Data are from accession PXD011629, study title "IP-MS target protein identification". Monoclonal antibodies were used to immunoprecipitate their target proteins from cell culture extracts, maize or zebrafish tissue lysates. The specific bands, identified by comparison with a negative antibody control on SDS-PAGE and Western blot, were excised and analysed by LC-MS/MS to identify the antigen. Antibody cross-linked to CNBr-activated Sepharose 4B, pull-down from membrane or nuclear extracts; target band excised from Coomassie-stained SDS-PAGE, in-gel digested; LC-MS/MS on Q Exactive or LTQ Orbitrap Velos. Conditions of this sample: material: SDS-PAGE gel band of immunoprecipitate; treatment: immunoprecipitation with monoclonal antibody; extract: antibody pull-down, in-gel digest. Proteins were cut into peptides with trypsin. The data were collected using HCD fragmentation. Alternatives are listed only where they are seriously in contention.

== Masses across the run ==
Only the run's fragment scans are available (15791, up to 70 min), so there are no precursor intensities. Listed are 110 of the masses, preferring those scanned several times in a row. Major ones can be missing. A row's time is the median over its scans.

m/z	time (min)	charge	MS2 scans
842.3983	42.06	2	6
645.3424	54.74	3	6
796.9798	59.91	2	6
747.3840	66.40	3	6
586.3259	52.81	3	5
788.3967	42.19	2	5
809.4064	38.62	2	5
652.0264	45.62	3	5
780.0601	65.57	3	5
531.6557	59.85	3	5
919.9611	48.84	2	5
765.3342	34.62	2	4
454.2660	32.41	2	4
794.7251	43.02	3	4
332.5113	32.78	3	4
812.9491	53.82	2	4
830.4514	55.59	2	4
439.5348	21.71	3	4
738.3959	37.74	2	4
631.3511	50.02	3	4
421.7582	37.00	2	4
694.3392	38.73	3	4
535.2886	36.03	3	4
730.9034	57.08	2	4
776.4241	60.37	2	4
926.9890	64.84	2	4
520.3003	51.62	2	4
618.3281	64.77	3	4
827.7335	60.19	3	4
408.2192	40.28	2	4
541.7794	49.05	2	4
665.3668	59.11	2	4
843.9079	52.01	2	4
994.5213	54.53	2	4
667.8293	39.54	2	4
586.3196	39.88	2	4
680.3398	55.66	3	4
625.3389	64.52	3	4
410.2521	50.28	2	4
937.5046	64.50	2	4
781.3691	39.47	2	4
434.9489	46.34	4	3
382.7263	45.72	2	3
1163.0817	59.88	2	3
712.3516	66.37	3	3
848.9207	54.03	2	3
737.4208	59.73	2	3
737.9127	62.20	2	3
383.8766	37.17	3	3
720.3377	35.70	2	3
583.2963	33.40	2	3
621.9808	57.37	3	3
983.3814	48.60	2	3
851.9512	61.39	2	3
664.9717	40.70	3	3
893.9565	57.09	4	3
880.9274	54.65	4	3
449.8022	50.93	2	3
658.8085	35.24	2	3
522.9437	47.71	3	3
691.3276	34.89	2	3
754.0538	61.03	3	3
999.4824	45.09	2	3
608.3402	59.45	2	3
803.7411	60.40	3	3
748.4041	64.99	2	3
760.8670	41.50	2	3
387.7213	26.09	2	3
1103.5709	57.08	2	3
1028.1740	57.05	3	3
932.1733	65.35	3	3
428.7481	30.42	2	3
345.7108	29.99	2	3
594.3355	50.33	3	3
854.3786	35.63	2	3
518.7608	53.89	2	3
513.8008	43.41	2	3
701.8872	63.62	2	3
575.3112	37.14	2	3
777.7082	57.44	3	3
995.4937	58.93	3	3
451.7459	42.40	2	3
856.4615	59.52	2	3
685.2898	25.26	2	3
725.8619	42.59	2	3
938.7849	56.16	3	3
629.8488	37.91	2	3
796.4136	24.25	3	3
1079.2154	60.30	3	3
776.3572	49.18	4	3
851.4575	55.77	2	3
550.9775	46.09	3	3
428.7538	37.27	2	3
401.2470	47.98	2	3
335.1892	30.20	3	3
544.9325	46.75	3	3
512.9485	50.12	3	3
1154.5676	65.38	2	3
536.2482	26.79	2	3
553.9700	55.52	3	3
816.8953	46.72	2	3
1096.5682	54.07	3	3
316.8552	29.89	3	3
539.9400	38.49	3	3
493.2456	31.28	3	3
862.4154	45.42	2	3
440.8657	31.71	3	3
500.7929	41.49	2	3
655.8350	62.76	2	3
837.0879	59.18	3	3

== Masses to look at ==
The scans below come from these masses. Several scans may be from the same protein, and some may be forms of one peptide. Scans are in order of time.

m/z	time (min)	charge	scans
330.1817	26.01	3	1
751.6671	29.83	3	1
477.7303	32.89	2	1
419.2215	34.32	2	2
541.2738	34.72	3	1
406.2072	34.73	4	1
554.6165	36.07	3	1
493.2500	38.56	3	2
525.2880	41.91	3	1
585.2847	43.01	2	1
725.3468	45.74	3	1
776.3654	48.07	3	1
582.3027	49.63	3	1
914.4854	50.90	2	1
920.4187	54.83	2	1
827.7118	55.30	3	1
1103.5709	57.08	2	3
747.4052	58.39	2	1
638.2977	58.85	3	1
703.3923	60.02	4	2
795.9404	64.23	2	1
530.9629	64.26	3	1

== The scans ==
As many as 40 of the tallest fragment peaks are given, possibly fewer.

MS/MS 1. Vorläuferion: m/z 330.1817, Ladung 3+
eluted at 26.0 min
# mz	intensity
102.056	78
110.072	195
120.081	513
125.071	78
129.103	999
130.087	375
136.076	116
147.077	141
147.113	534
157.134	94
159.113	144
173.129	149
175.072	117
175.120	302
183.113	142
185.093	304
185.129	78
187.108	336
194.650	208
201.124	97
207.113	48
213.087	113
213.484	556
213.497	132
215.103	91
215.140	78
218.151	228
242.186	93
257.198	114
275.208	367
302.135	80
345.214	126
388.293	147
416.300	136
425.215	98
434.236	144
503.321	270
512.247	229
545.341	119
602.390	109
Assigned peaks: {"y1 +K": 147.11, "y2 +K": 275.21, "y3 +I": 388.29, "y3(2+)": 194.65, "y4 +D": 503.32, "y5 +V": 602.39, "y6(2+) +S": 345.21, "b2 +DP": 213.09, "y1-H2O": 129.10, "y1-NH3": 130.09, "y2-H2O": 257.20, "a2": 185.09, "int. SVD": 302.14}
Possible sequences:
1. DPSSVDIKK	99%

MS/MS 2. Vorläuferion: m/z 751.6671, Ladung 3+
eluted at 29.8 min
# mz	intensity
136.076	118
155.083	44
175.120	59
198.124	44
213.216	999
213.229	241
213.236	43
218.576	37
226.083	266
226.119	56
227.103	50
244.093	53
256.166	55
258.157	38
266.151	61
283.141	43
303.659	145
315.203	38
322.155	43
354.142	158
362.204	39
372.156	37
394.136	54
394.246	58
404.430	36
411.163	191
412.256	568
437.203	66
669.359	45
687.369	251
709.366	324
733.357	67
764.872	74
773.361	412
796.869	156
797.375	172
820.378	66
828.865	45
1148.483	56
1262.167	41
Assigned peaks: {"y1 +R": 175.12, "y9": 773.36, "immonium Y": 136.08}
Possible sequences:
1. GGYGGGGSGGGGRGGFPSGGGGGGGQQR as its M+1 isotope	35%
2. GC(+57.02)YSKVGWC(+57.02)NC(+57.02)IHNREGR	10%
The evidence is split between these peptides.

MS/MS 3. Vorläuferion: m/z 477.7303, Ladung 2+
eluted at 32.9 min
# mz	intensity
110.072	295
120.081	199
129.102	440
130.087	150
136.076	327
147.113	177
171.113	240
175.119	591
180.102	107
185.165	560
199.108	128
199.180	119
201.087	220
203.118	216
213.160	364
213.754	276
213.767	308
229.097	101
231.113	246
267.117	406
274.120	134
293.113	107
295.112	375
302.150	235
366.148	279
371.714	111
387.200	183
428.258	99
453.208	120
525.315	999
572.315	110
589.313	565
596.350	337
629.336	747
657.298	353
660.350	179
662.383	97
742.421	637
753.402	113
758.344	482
Assigned peaks: {"y1 +R": 175.12, "y5": 589.31, "y6 +A": 660.35, "b2 +M(+15.99)F": 295.11, "b3 +A": 366.15, "y5-CH4SO": 525.32, "y6-CH4SO": 596.35, "b2-CH4SO": 231.11, "b3-CH4SO": 302.15, "a2": 267.12, "int. FAPA": 387.20, "immonium F": 120.08}
Possible sequences:
1. M(+15.99)FAPAVM(+15.99)R	90%

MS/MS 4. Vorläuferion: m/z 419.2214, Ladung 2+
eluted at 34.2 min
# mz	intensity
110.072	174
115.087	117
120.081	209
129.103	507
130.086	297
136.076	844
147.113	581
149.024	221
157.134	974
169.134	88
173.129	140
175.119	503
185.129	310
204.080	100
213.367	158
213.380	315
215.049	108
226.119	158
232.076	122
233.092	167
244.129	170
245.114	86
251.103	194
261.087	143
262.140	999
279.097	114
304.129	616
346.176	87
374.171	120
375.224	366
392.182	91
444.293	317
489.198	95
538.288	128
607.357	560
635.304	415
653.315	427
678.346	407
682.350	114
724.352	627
Assigned peaks: {"y1 +K": 147.11, "y2 +D": 262.14, "y4 +LY": 538.29, "y5 +D": 653.32, "y6 +A": 724.35, "b2 +LA": 185.13, "y1-H2O": 129.10, "y1-NH3": 130.09, "y2-H2O": 244.13, "y2-NH3": 245.11, "y5-H2O": 635.30, "a2": 157.13, "int. YD-CO": 251.10, "int. YD": 279.10, "int. DLY": 392.18, "immonium Y": 136.08}
Possible sequences:
1. LADLYDK	85%

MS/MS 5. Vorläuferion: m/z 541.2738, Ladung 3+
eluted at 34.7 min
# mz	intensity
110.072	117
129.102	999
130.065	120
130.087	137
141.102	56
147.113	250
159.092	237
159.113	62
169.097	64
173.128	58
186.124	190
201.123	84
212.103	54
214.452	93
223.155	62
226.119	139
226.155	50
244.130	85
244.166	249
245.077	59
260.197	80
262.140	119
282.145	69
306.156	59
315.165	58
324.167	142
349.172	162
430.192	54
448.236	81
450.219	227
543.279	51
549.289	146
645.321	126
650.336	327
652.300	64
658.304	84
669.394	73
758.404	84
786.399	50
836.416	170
Assigned peaks: {"y1 +K": 147.11, "y2 +D": 262.14, "y3 +S": 349.17, "y4 +T": 450.22, "y5 +V": 549.29, "y6 +T": 650.34, "y7 +W": 836.42, "b2 +GK": 186.12, "b3 +E": 315.17, "b4 +D": 430.19, "b5 +L": 543.28, "b6 +D": 658.30, "b7 +K": 786.40, "y1-H2O": 129.10, "y1-NH3": 130.09, "y2-H2O": 244.13, "y11-H2O(2+)": 645.32, "b2-NH3": 169.10, "a7": 758.40, "int. TV-CO": 173.13, "int. TV": 201.12, "int. ED": 245.08, "immonium W": 159.09}
Possible sequences:
1. GKEDLDKWTVTSDK	99%

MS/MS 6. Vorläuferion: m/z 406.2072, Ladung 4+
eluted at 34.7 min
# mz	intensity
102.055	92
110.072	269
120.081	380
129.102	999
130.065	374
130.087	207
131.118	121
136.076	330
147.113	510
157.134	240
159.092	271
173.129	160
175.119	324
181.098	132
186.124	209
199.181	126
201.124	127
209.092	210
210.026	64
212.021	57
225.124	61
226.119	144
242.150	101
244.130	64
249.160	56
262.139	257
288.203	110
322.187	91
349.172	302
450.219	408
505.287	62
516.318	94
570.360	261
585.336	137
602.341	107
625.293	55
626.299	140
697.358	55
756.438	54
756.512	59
The same neutral mass as scan 5, in a different charge state and at about the same time. The peaks in common include scan 5's b2, y1, y2, y3 and y4.
Assigned peaks: {"y1 +K": 147.11, "y2 +D": 262.14, "y3 +S": 349.17, "y4 +T": 450.22, "b2 +GK": 186.12, "y1-H2O": 129.10, "y1-NH3": 130.09, "y2-H2O": 244.13, "immonium E": 102.06, "immonium W": 159.09}
Possible sequences:
1. GKEDLDKWTVTSDK	90%

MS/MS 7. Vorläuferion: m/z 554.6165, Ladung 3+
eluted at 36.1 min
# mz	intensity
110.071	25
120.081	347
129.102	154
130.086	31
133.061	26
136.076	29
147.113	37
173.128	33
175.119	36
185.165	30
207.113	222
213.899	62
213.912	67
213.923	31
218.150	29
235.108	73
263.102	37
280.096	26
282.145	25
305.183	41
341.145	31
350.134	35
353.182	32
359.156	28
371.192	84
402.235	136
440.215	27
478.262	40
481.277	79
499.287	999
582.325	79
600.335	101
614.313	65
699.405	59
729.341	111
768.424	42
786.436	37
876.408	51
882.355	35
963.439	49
Assigned peaks: {"y1 +K": 147.11, "y2 +A": 218.15, "y3 +S": 305.18, "y4 +P": 402.24, "y6 +DP": 614.31, "y7 +D": 729.34, "y8 +F": 876.41, "y9 +S": 963.44, "b5": 499.29, "b6 +T": 600.34, "b7 +V": 699.41, "b8 +S": 786.44, "y1-H2O": 129.10, "y1-NH3": 130.09, "b5-H2O": 481.28, "b6-H2O": 582.33, "b8-H2O": 768.42, "int. SF-CO": 207.11, "int. SF": 235.11, "int. FD": 263.10, "int. PPS": 282.15, "int. SFD": 350.13, "int. PPSA": 353.18, "int. GEAT": 359.16, "immonium F": 120.08}
Possible sequences:
1. LKGEATVSFDDPPSAK	99%

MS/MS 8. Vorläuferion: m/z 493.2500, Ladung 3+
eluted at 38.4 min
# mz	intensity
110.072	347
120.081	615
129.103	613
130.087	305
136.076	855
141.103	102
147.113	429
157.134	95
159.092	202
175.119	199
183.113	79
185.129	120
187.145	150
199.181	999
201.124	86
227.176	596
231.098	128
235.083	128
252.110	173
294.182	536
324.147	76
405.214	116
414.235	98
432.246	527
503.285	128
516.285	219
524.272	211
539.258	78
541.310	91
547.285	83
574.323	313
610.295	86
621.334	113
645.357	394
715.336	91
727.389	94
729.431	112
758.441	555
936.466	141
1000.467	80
Assigned peaks: {"y1 +K": 147.11, "y2 +F": 294.18, "y4 +TE": 524.27, "y8": 1000.47, "b2 +IL": 227.18, "y1-H2O": 129.10, "y1-NH3": 130.09, "y3-H2O": 405.21, "b8-H2O": 936.47, "a2": 199.18, "int. TE": 231.10, "int. NH": 252.11, "immonium H": 110.07, "immonium F": 120.08}
Possible sequences:
1. ILNHDM(+15.99)TLTEFK	90%

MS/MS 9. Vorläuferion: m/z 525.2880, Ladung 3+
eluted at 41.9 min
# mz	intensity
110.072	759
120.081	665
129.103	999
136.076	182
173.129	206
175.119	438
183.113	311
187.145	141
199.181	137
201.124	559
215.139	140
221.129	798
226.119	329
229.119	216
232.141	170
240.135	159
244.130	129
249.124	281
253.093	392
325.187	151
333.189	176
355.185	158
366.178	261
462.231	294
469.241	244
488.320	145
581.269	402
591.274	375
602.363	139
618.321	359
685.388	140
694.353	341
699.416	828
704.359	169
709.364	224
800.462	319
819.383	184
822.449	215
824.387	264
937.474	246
Assigned peaks: no ion series assigned
Possible sequences: none found
Seems to contain ions of: ILGADTSVDLEETGR, 3+, precursor 525.93. Ions: y1 175.12, y2 232.14, y3 333.19, y4 462.23, y5 591.27, y6 704.36, y7 819.38

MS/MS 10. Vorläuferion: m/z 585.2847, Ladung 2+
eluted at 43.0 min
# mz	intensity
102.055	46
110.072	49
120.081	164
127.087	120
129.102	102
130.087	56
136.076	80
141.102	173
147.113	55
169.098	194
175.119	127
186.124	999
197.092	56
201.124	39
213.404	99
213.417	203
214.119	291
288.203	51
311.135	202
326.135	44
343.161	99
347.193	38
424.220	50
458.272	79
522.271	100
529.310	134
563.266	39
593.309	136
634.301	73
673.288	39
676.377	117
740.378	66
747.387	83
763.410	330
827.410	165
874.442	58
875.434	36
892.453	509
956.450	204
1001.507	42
Assigned peaks: {"y1 +R": 175.12, "y2 +L": 288.20, "y4 +SM(+15.99)": 522.27, "y5 +A": 593.31, "y6 +F": 740.38, "y7 +S": 827.41, "y8 +E": 956.45, "b2 +NV": 214.12, "b3 +E": 343.16, "y4-CH4SO": 458.27, "y5-CH4SO": 529.31, "y6-CH4SO": 676.38, "y7-CH4SO": 763.41, "y8-CH4SO": 892.45, "b2-NH3": 197.09, "b3-NH3": 326.14, "a2": 186.12, "immonium E": 102.06, "immonium F": 120.08}
Possible sequences:
1. NVESFASM(+15.99)LR	99%

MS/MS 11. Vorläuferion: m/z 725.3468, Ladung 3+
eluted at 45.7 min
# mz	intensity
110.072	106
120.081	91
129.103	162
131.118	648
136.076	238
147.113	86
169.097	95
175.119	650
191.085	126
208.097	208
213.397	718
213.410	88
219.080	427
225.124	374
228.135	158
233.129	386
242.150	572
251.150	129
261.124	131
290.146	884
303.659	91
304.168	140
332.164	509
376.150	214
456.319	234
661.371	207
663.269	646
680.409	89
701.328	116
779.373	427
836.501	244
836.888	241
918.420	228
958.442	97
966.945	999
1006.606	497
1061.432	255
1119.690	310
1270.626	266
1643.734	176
Assigned peaks: no ion series assigned
Possible sequences: no confident match

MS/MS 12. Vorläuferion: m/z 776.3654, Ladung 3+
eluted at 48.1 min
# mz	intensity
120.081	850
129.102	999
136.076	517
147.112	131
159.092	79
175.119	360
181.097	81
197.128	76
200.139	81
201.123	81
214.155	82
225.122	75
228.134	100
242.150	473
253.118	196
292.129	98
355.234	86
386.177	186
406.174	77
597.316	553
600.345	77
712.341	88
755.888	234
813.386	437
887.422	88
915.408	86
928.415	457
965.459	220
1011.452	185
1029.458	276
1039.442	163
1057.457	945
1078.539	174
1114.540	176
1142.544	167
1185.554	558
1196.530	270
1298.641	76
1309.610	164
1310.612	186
Assigned peaks: {"y1 +R": 175.12, "y4 +FFQ": 597.32, "y5 +D": 712.34, "y6 +T": 813.39, "y7 +D": 928.42, "y8 +E": 1057.46, "y9 +K": 1185.55, "y10 +I": 1298.64, "b4": 386.18, "b8": 915.41, "b9 +N": 1029.46, "b10 +I": 1142.54, "y8-H2O": 1039.44, "b9-CH4SO": 965.46, "b9-H2O": 1011.45, "b10-CH4SO": 1078.54, "a8": 887.42, "a10": 1114.54, "int. NI-CO": 200.14, "int. NI": 228.13, "immonium F": 120.08, "immonium W": 159.09}
Possible sequences:
1. GDGRPWM(+15.99)VNIKEDTDFFQR	99%

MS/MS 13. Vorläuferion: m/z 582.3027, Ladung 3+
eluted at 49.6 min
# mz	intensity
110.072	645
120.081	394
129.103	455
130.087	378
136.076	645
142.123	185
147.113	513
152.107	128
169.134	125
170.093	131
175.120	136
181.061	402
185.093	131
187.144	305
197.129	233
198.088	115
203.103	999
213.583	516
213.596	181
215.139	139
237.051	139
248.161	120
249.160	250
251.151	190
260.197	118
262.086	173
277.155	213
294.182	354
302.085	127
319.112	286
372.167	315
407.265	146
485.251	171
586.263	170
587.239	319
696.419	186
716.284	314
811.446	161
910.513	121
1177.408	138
Assigned peaks: {"y1 +K": 147.11, "y2 +I": 260.20, "y3(2+) +L": 187.14, "y5 +WH": 696.42, "y6 +D": 811.45, "y7 +V": 910.51, "b2 +LT": 215.14, "y1-H2O": 129.10, "y1-NH3": 130.09, "b2-H2O": 197.13, "immonium H": 110.07}
Possible sequences:
1. LTESGLSM(+15.99)VDWHLIK	99%

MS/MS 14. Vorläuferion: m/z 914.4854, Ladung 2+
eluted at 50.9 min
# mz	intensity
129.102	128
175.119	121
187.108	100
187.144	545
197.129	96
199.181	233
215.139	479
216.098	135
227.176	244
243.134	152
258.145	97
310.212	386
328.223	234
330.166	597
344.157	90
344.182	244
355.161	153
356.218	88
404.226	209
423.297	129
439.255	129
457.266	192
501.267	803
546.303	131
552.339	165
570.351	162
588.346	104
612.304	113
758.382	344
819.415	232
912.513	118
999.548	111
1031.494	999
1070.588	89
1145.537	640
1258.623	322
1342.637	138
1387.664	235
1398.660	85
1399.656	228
Assigned peaks: {"y1 +R": 175.12, "y3 +TQ": 404.23, "y5 +AI": 588.35, "y7 +C(+57.02)A": 819.42, "y9 +PD": 1031.49, "y10 +N": 1145.54, "y11 +I": 1258.62, "y12 +E": 1387.66, "b2 +LI": 227.18, "b3 +T": 328.22, "b5 +IE": 570.35, "b3-H2O": 310.21, "b4-H2O": 423.30, "b5-H2O": 552.34, "a2": 199.18, "int. IT-CO": 187.14, "int. IT-H2O": 197.13, "int. IT": 215.14, "int. IE": 243.13, "int. TIE": 344.18, "int. IEI": 356.22, "int. ITIE": 457.27}
Possible sequences:
1. LITIEINPDC(+57.02)AAITQR	99%

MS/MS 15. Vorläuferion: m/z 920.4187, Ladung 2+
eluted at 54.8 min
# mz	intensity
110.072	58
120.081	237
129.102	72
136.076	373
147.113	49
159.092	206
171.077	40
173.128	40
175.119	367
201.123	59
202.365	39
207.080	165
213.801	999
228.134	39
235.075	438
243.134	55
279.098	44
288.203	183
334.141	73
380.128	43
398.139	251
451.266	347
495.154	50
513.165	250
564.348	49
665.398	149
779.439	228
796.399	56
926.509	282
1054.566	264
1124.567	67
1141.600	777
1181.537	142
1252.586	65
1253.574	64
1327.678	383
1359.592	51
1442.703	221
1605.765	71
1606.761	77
Assigned peaks: {"y1 +R": 175.12, "y2 +L": 288.20, "y3 +Y": 451.27, "y4 +L": 564.35, "y5 +T": 665.40, "y6 +N": 779.44, "y7 +F": 926.51, "y8 +Q": 1054.57, "y9 +S": 1141.60, "y10 +W": 1327.68, "y11 +D": 1442.70, "y12 +Y": 1605.77, "b2 +M(+15.99)S": 235.08, "b3 +Y": 398.14, "b4 +D": 513.17, "y9-NH3": 1124.57, "b2-CH4SO": 171.08, "b3-CH4SO": 334.14, "b3-H2O": 380.13, "b4-H2O": 495.15, "a2": 207.08, "int. YD": 279.10, "immonium F": 120.08, "immonium Y": 136.08, "immonium W": 159.09, "y12 13C": 1606.76}
Possible sequences:
1. M(+15.99)SYDWSQFNTLYLR	99%

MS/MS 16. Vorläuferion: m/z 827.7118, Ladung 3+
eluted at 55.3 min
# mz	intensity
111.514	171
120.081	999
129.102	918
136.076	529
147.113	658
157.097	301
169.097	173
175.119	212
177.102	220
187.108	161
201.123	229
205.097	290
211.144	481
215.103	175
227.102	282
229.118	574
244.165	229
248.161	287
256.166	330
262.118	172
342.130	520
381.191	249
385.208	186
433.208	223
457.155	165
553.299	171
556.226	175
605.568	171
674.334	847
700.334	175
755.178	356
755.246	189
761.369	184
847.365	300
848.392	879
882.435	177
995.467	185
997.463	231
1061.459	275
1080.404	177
Assigned peaks: {"y1 +K": 147.11, "y2 +T": 248.16, "y5 +GTF": 553.30, "y6 +M(+15.99)": 700.33, "y7 +M(+15.99)": 847.37, "y9 +DV": 1061.46, "b2 +GV": 157.10, "b3 +V": 256.17, "b4 +E": 385.21, "y8-CH4SO": 882.44, "y9-CH4SO": 997.46, "a2": 129.10, "int. DPE": 342.13, "int. FGLD": 433.21, "int. DPED": 457.16, "int. PEDVD": 556.23, "immonium F": 120.08, "immonium Y": 136.08}
Possible sequences:
1. GVVEYFGLDPEDVDVM(+15.99)M(+15.99)GTFTK	90%

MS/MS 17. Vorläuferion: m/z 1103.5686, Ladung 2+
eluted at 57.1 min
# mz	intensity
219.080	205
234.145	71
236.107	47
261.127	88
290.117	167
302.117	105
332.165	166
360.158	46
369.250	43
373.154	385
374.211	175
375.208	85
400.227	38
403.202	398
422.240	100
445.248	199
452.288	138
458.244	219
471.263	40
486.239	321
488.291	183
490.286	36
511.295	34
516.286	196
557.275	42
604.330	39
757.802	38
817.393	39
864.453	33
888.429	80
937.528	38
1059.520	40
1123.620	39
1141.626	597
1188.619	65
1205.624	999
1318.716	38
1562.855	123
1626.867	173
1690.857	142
Assigned peaks: {"y4": 490.29, "y5 +N": 604.33, "y7 +IM(+15.99)": 864.45, "y10 +PPF": 1205.62, "y11 +I": 1318.72, "b8": 817.39, "b9 +A": 888.43, "y10-CH4SO": 1141.63}
Possible sequences:
1. ILM(+31.99)AAPGMAIPPFIM(+15.99)NTLEK	20%
2. ILMAAPGM(+31.99)AIPPFIM(+15.99)NTLEK	15%
Too few site-determining ions to place the modification firmly.

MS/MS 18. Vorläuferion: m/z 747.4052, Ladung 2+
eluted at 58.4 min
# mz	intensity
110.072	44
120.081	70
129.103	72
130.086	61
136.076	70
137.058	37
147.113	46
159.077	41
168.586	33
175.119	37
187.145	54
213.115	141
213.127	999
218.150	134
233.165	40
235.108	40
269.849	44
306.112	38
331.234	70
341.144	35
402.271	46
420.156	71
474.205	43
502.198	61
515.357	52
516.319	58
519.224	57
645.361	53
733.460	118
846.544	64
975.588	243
Assigned peaks: {"y1 +K": 147.11, "y2 +A": 218.15, "y3 +I": 331.23, "y4 +A": 402.27, "y5 +L": 515.36, "y7 +AF": 733.46, "y8 +L": 846.54, "y9 +E": 975.59, "b2 +TG": 159.08, "b3 +M(+15.99)": 306.11, "b4 +N": 420.16, "b5 +V": 519.22, "y1-H2O": 129.10, "y1-NH3": 130.09, "b5-NH3": 502.20, "immonium F": 120.08}
Possible sequences:
1. TGM(+15.99)NVELAFLAIAK	99%

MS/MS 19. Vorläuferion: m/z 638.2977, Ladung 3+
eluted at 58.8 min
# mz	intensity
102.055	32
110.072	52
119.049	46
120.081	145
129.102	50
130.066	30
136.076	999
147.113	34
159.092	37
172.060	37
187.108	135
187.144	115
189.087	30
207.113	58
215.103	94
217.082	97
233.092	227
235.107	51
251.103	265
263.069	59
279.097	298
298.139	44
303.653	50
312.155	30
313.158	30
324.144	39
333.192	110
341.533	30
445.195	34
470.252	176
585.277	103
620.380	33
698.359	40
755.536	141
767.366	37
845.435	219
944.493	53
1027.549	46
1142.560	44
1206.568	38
Assigned peaks: {"y1 +K": 147.11, "y2 +W": 333.19, "y3 +H": 470.25, "y4 +D": 585.28, "y5 +L": 698.36, "y6 +F": 845.44, "y7 +V": 944.49, "y9 +DM(+15.99)": 1206.57, "b2 +YD": 279.10, "y1-H2O": 129.10, "y9-CH4SO": 1142.56, "a2": 251.10, "int. DV-CO": 187.11, "int. DT-CO": 189.09, "int. DV": 215.10, "int. DT": 217.08, "int. DM(+15.99)": 263.07, "int. HW": 324.14, "int. DTLD": 445.20, "immonium H": 110.07, "immonium F": 120.08, "immonium Y": 136.08, "immonium W": 159.09}
Possible sequences:
1. YDVDTLDM(+15.99)VFLDHWK	99%

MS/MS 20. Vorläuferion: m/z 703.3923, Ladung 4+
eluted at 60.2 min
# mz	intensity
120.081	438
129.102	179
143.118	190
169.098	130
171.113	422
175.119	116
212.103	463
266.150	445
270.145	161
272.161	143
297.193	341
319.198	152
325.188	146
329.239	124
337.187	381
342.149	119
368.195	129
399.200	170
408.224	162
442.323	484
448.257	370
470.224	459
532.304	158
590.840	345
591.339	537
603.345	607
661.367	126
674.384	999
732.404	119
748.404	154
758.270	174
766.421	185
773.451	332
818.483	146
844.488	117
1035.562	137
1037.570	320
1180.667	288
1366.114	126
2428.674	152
Assigned peaks: {"y3 +TAK": 319.20, "y6 +AAA": 532.30, "y7 +A": 603.35, "y8 +A": 674.38, "y9 +V": 773.45, "y10 +A": 844.49, "y14": 1180.67, "y14(2+)": 590.84, "b2 +AV": 171.11, "b3 +T": 272.16, "b10": 1037.57, "y1-H2O": 129.10, "b5-H2O": 448.26, "a2": 143.12, "int. PA": 169.10, "int. PGG": 212.10, "int. PPA": 266.15, "int. TPA": 270.15, "int. PGGL": 325.19, "int. PPAA": 337.19, "int. PPM(+15.99)": 342.15, "int. PPAAA": 408.22}
Possible sequences:
1. AVTPPM(+15.99)PLLTPATPGGLPPAAAVAAAAATAK	90%

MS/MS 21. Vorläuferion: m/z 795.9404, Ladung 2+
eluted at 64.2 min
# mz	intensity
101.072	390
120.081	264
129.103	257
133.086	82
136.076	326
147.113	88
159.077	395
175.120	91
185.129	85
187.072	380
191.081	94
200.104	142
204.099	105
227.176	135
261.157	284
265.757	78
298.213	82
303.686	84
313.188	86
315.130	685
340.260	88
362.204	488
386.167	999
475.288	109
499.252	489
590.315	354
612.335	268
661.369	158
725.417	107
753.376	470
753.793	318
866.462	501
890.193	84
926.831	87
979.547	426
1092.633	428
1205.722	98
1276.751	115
Assigned peaks: {"y1 +K": 147.11, "y2 +N": 261.16, "y3 +T": 362.20, "y4 +I": 475.29, "y5 +D": 590.32, "y6 +Y": 753.38, "y7 +L": 866.46, "y8 +L": 979.55, "y9 +L": 1092.63, "y10 +L": 1205.72, "y11 +A": 1276.75, "b2 +DA": 187.07, "b3 +Q": 315.13, "b4 +A": 386.17, "b5 +L": 499.25, "b6 +L": 612.34, "b7 +L": 725.42, "y1-H2O": 129.10, "a2": 159.08, "int. AL": 185.13, "int. AQ": 200.10, "int. LL": 227.18, "int. ALL": 298.21, "int. QAL": 313.19, "int. LLL": 340.26, "immonium Q": 101.07, "immonium Y": 136.08}
Possible sequences:
1. DAQALLLLYDITNK	99%

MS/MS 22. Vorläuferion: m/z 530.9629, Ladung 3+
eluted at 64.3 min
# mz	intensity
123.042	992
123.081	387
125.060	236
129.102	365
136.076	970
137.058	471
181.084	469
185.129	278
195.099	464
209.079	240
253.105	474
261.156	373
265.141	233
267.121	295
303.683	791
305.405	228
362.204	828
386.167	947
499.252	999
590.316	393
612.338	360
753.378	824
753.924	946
Same neutral mass as scan 21, in a different charge state and at about the same time. Recurring here: that scan's b4, b5, b6, y2, y3, y5 and y6.
Assigned peaks: {"y2 +NK": 261.16, "y3 +T": 362.20, "y5 +DI": 590.32, "y6 +Y": 753.38, "b4": 386.17, "b5 +L": 499.25, "b6 +L": 612.34, "y1-H2O": 129.10, "int. AL": 185.13, "immonium Y": 136.08}
Possible sequences:
1. DAQALLLLYDITNK	99%

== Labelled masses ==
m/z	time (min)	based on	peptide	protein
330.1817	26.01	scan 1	DPSSVDIKK	PTPN1
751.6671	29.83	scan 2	GGYGGGGSGGGGRGGFPSGGGGGGGQQR as its M+1 isotope (only a guess)	FUS, if the peptide is right
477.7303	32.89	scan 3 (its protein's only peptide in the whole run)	M(+15.99)FAPAVM(+15.99)R	COX16 (rests on one peptide)
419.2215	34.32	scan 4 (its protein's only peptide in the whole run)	LADLYDK	Monocopper oxidase-like protein SKU5 (A0A3L6D8V2) (rests on one peptide)
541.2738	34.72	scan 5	GKEDLDKWTVTSDK	NDUFAF1
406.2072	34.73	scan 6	GKEDLDKWTVTSDK	NDUFAF1
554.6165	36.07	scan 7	LKGEATVSFDDPPSAK	FUS
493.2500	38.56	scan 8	ILNHDM(+15.99)TLTEFK	COX15
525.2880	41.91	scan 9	unassigned	-
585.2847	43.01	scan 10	NVESFASM(+15.99)LR	MRPS28
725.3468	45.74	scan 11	unassigned	-
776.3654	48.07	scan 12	GDGRPWM(+15.99)VNIKEDTDFFQR	NDUFAF1
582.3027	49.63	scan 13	LTESGLSM(+15.99)VDWHLIK	COX15
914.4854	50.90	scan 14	LITIEINPDC(+57.02)AAITQR	COMT
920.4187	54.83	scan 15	M(+15.99)SYDWSQFNTLYLR	NDUFAF1
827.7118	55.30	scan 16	GVVEYFGLDPEDVDVM(+15.99)M(+15.99)GTFTK	SPTLC2
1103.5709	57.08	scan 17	ILM(+31.99)AAPGMAIPPFIM(+15.99)NTLEK (only a guess)	SFXN1, if the peptide is right
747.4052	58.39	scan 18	TGM(+15.99)NVELAFLAIAK	RAB37
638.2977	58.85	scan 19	YDVDTLDM(+15.99)VFLDHWK	COMT
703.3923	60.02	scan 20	AVTPPM(+15.99)PLLTPATPGGLPPAAAVAAAAATAK	PUF60
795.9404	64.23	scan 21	DAQALLLLYDITNK	RAB37
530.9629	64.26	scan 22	DAQALLLLYDITNK	RAB37

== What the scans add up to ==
- Scans 5, 6, 12 and 15: 3 peptides of Complex I intermediate-associated protein 30, mitochondrial (NDUFAF1, Q9Y375, Homo sapiens). These scans cover residues 129-142, 198-211 and 214-232 of its 327 residues.
- Scans 8 and 13: 2 peptides of Heme A synthase COX15 (COX15, Q7KZN9, Homo sapiens). These scans cover residues 92-106 and 132-143 of its 410 residues.
- Scans 14 and 19: 2 peptides of Catechol O-methyltransferase (COMT, P21964, Homo sapiens). These scans cover residues 136-151 and 180-194 of its 271 residues.
- Scans 18, 21 and 22: 2 peptides of Ras-related protein Rab-37 (RAB37, Q96AX2, Homo sapiens). These scans cover residues 102-115 and 176-189 of its 223 residues.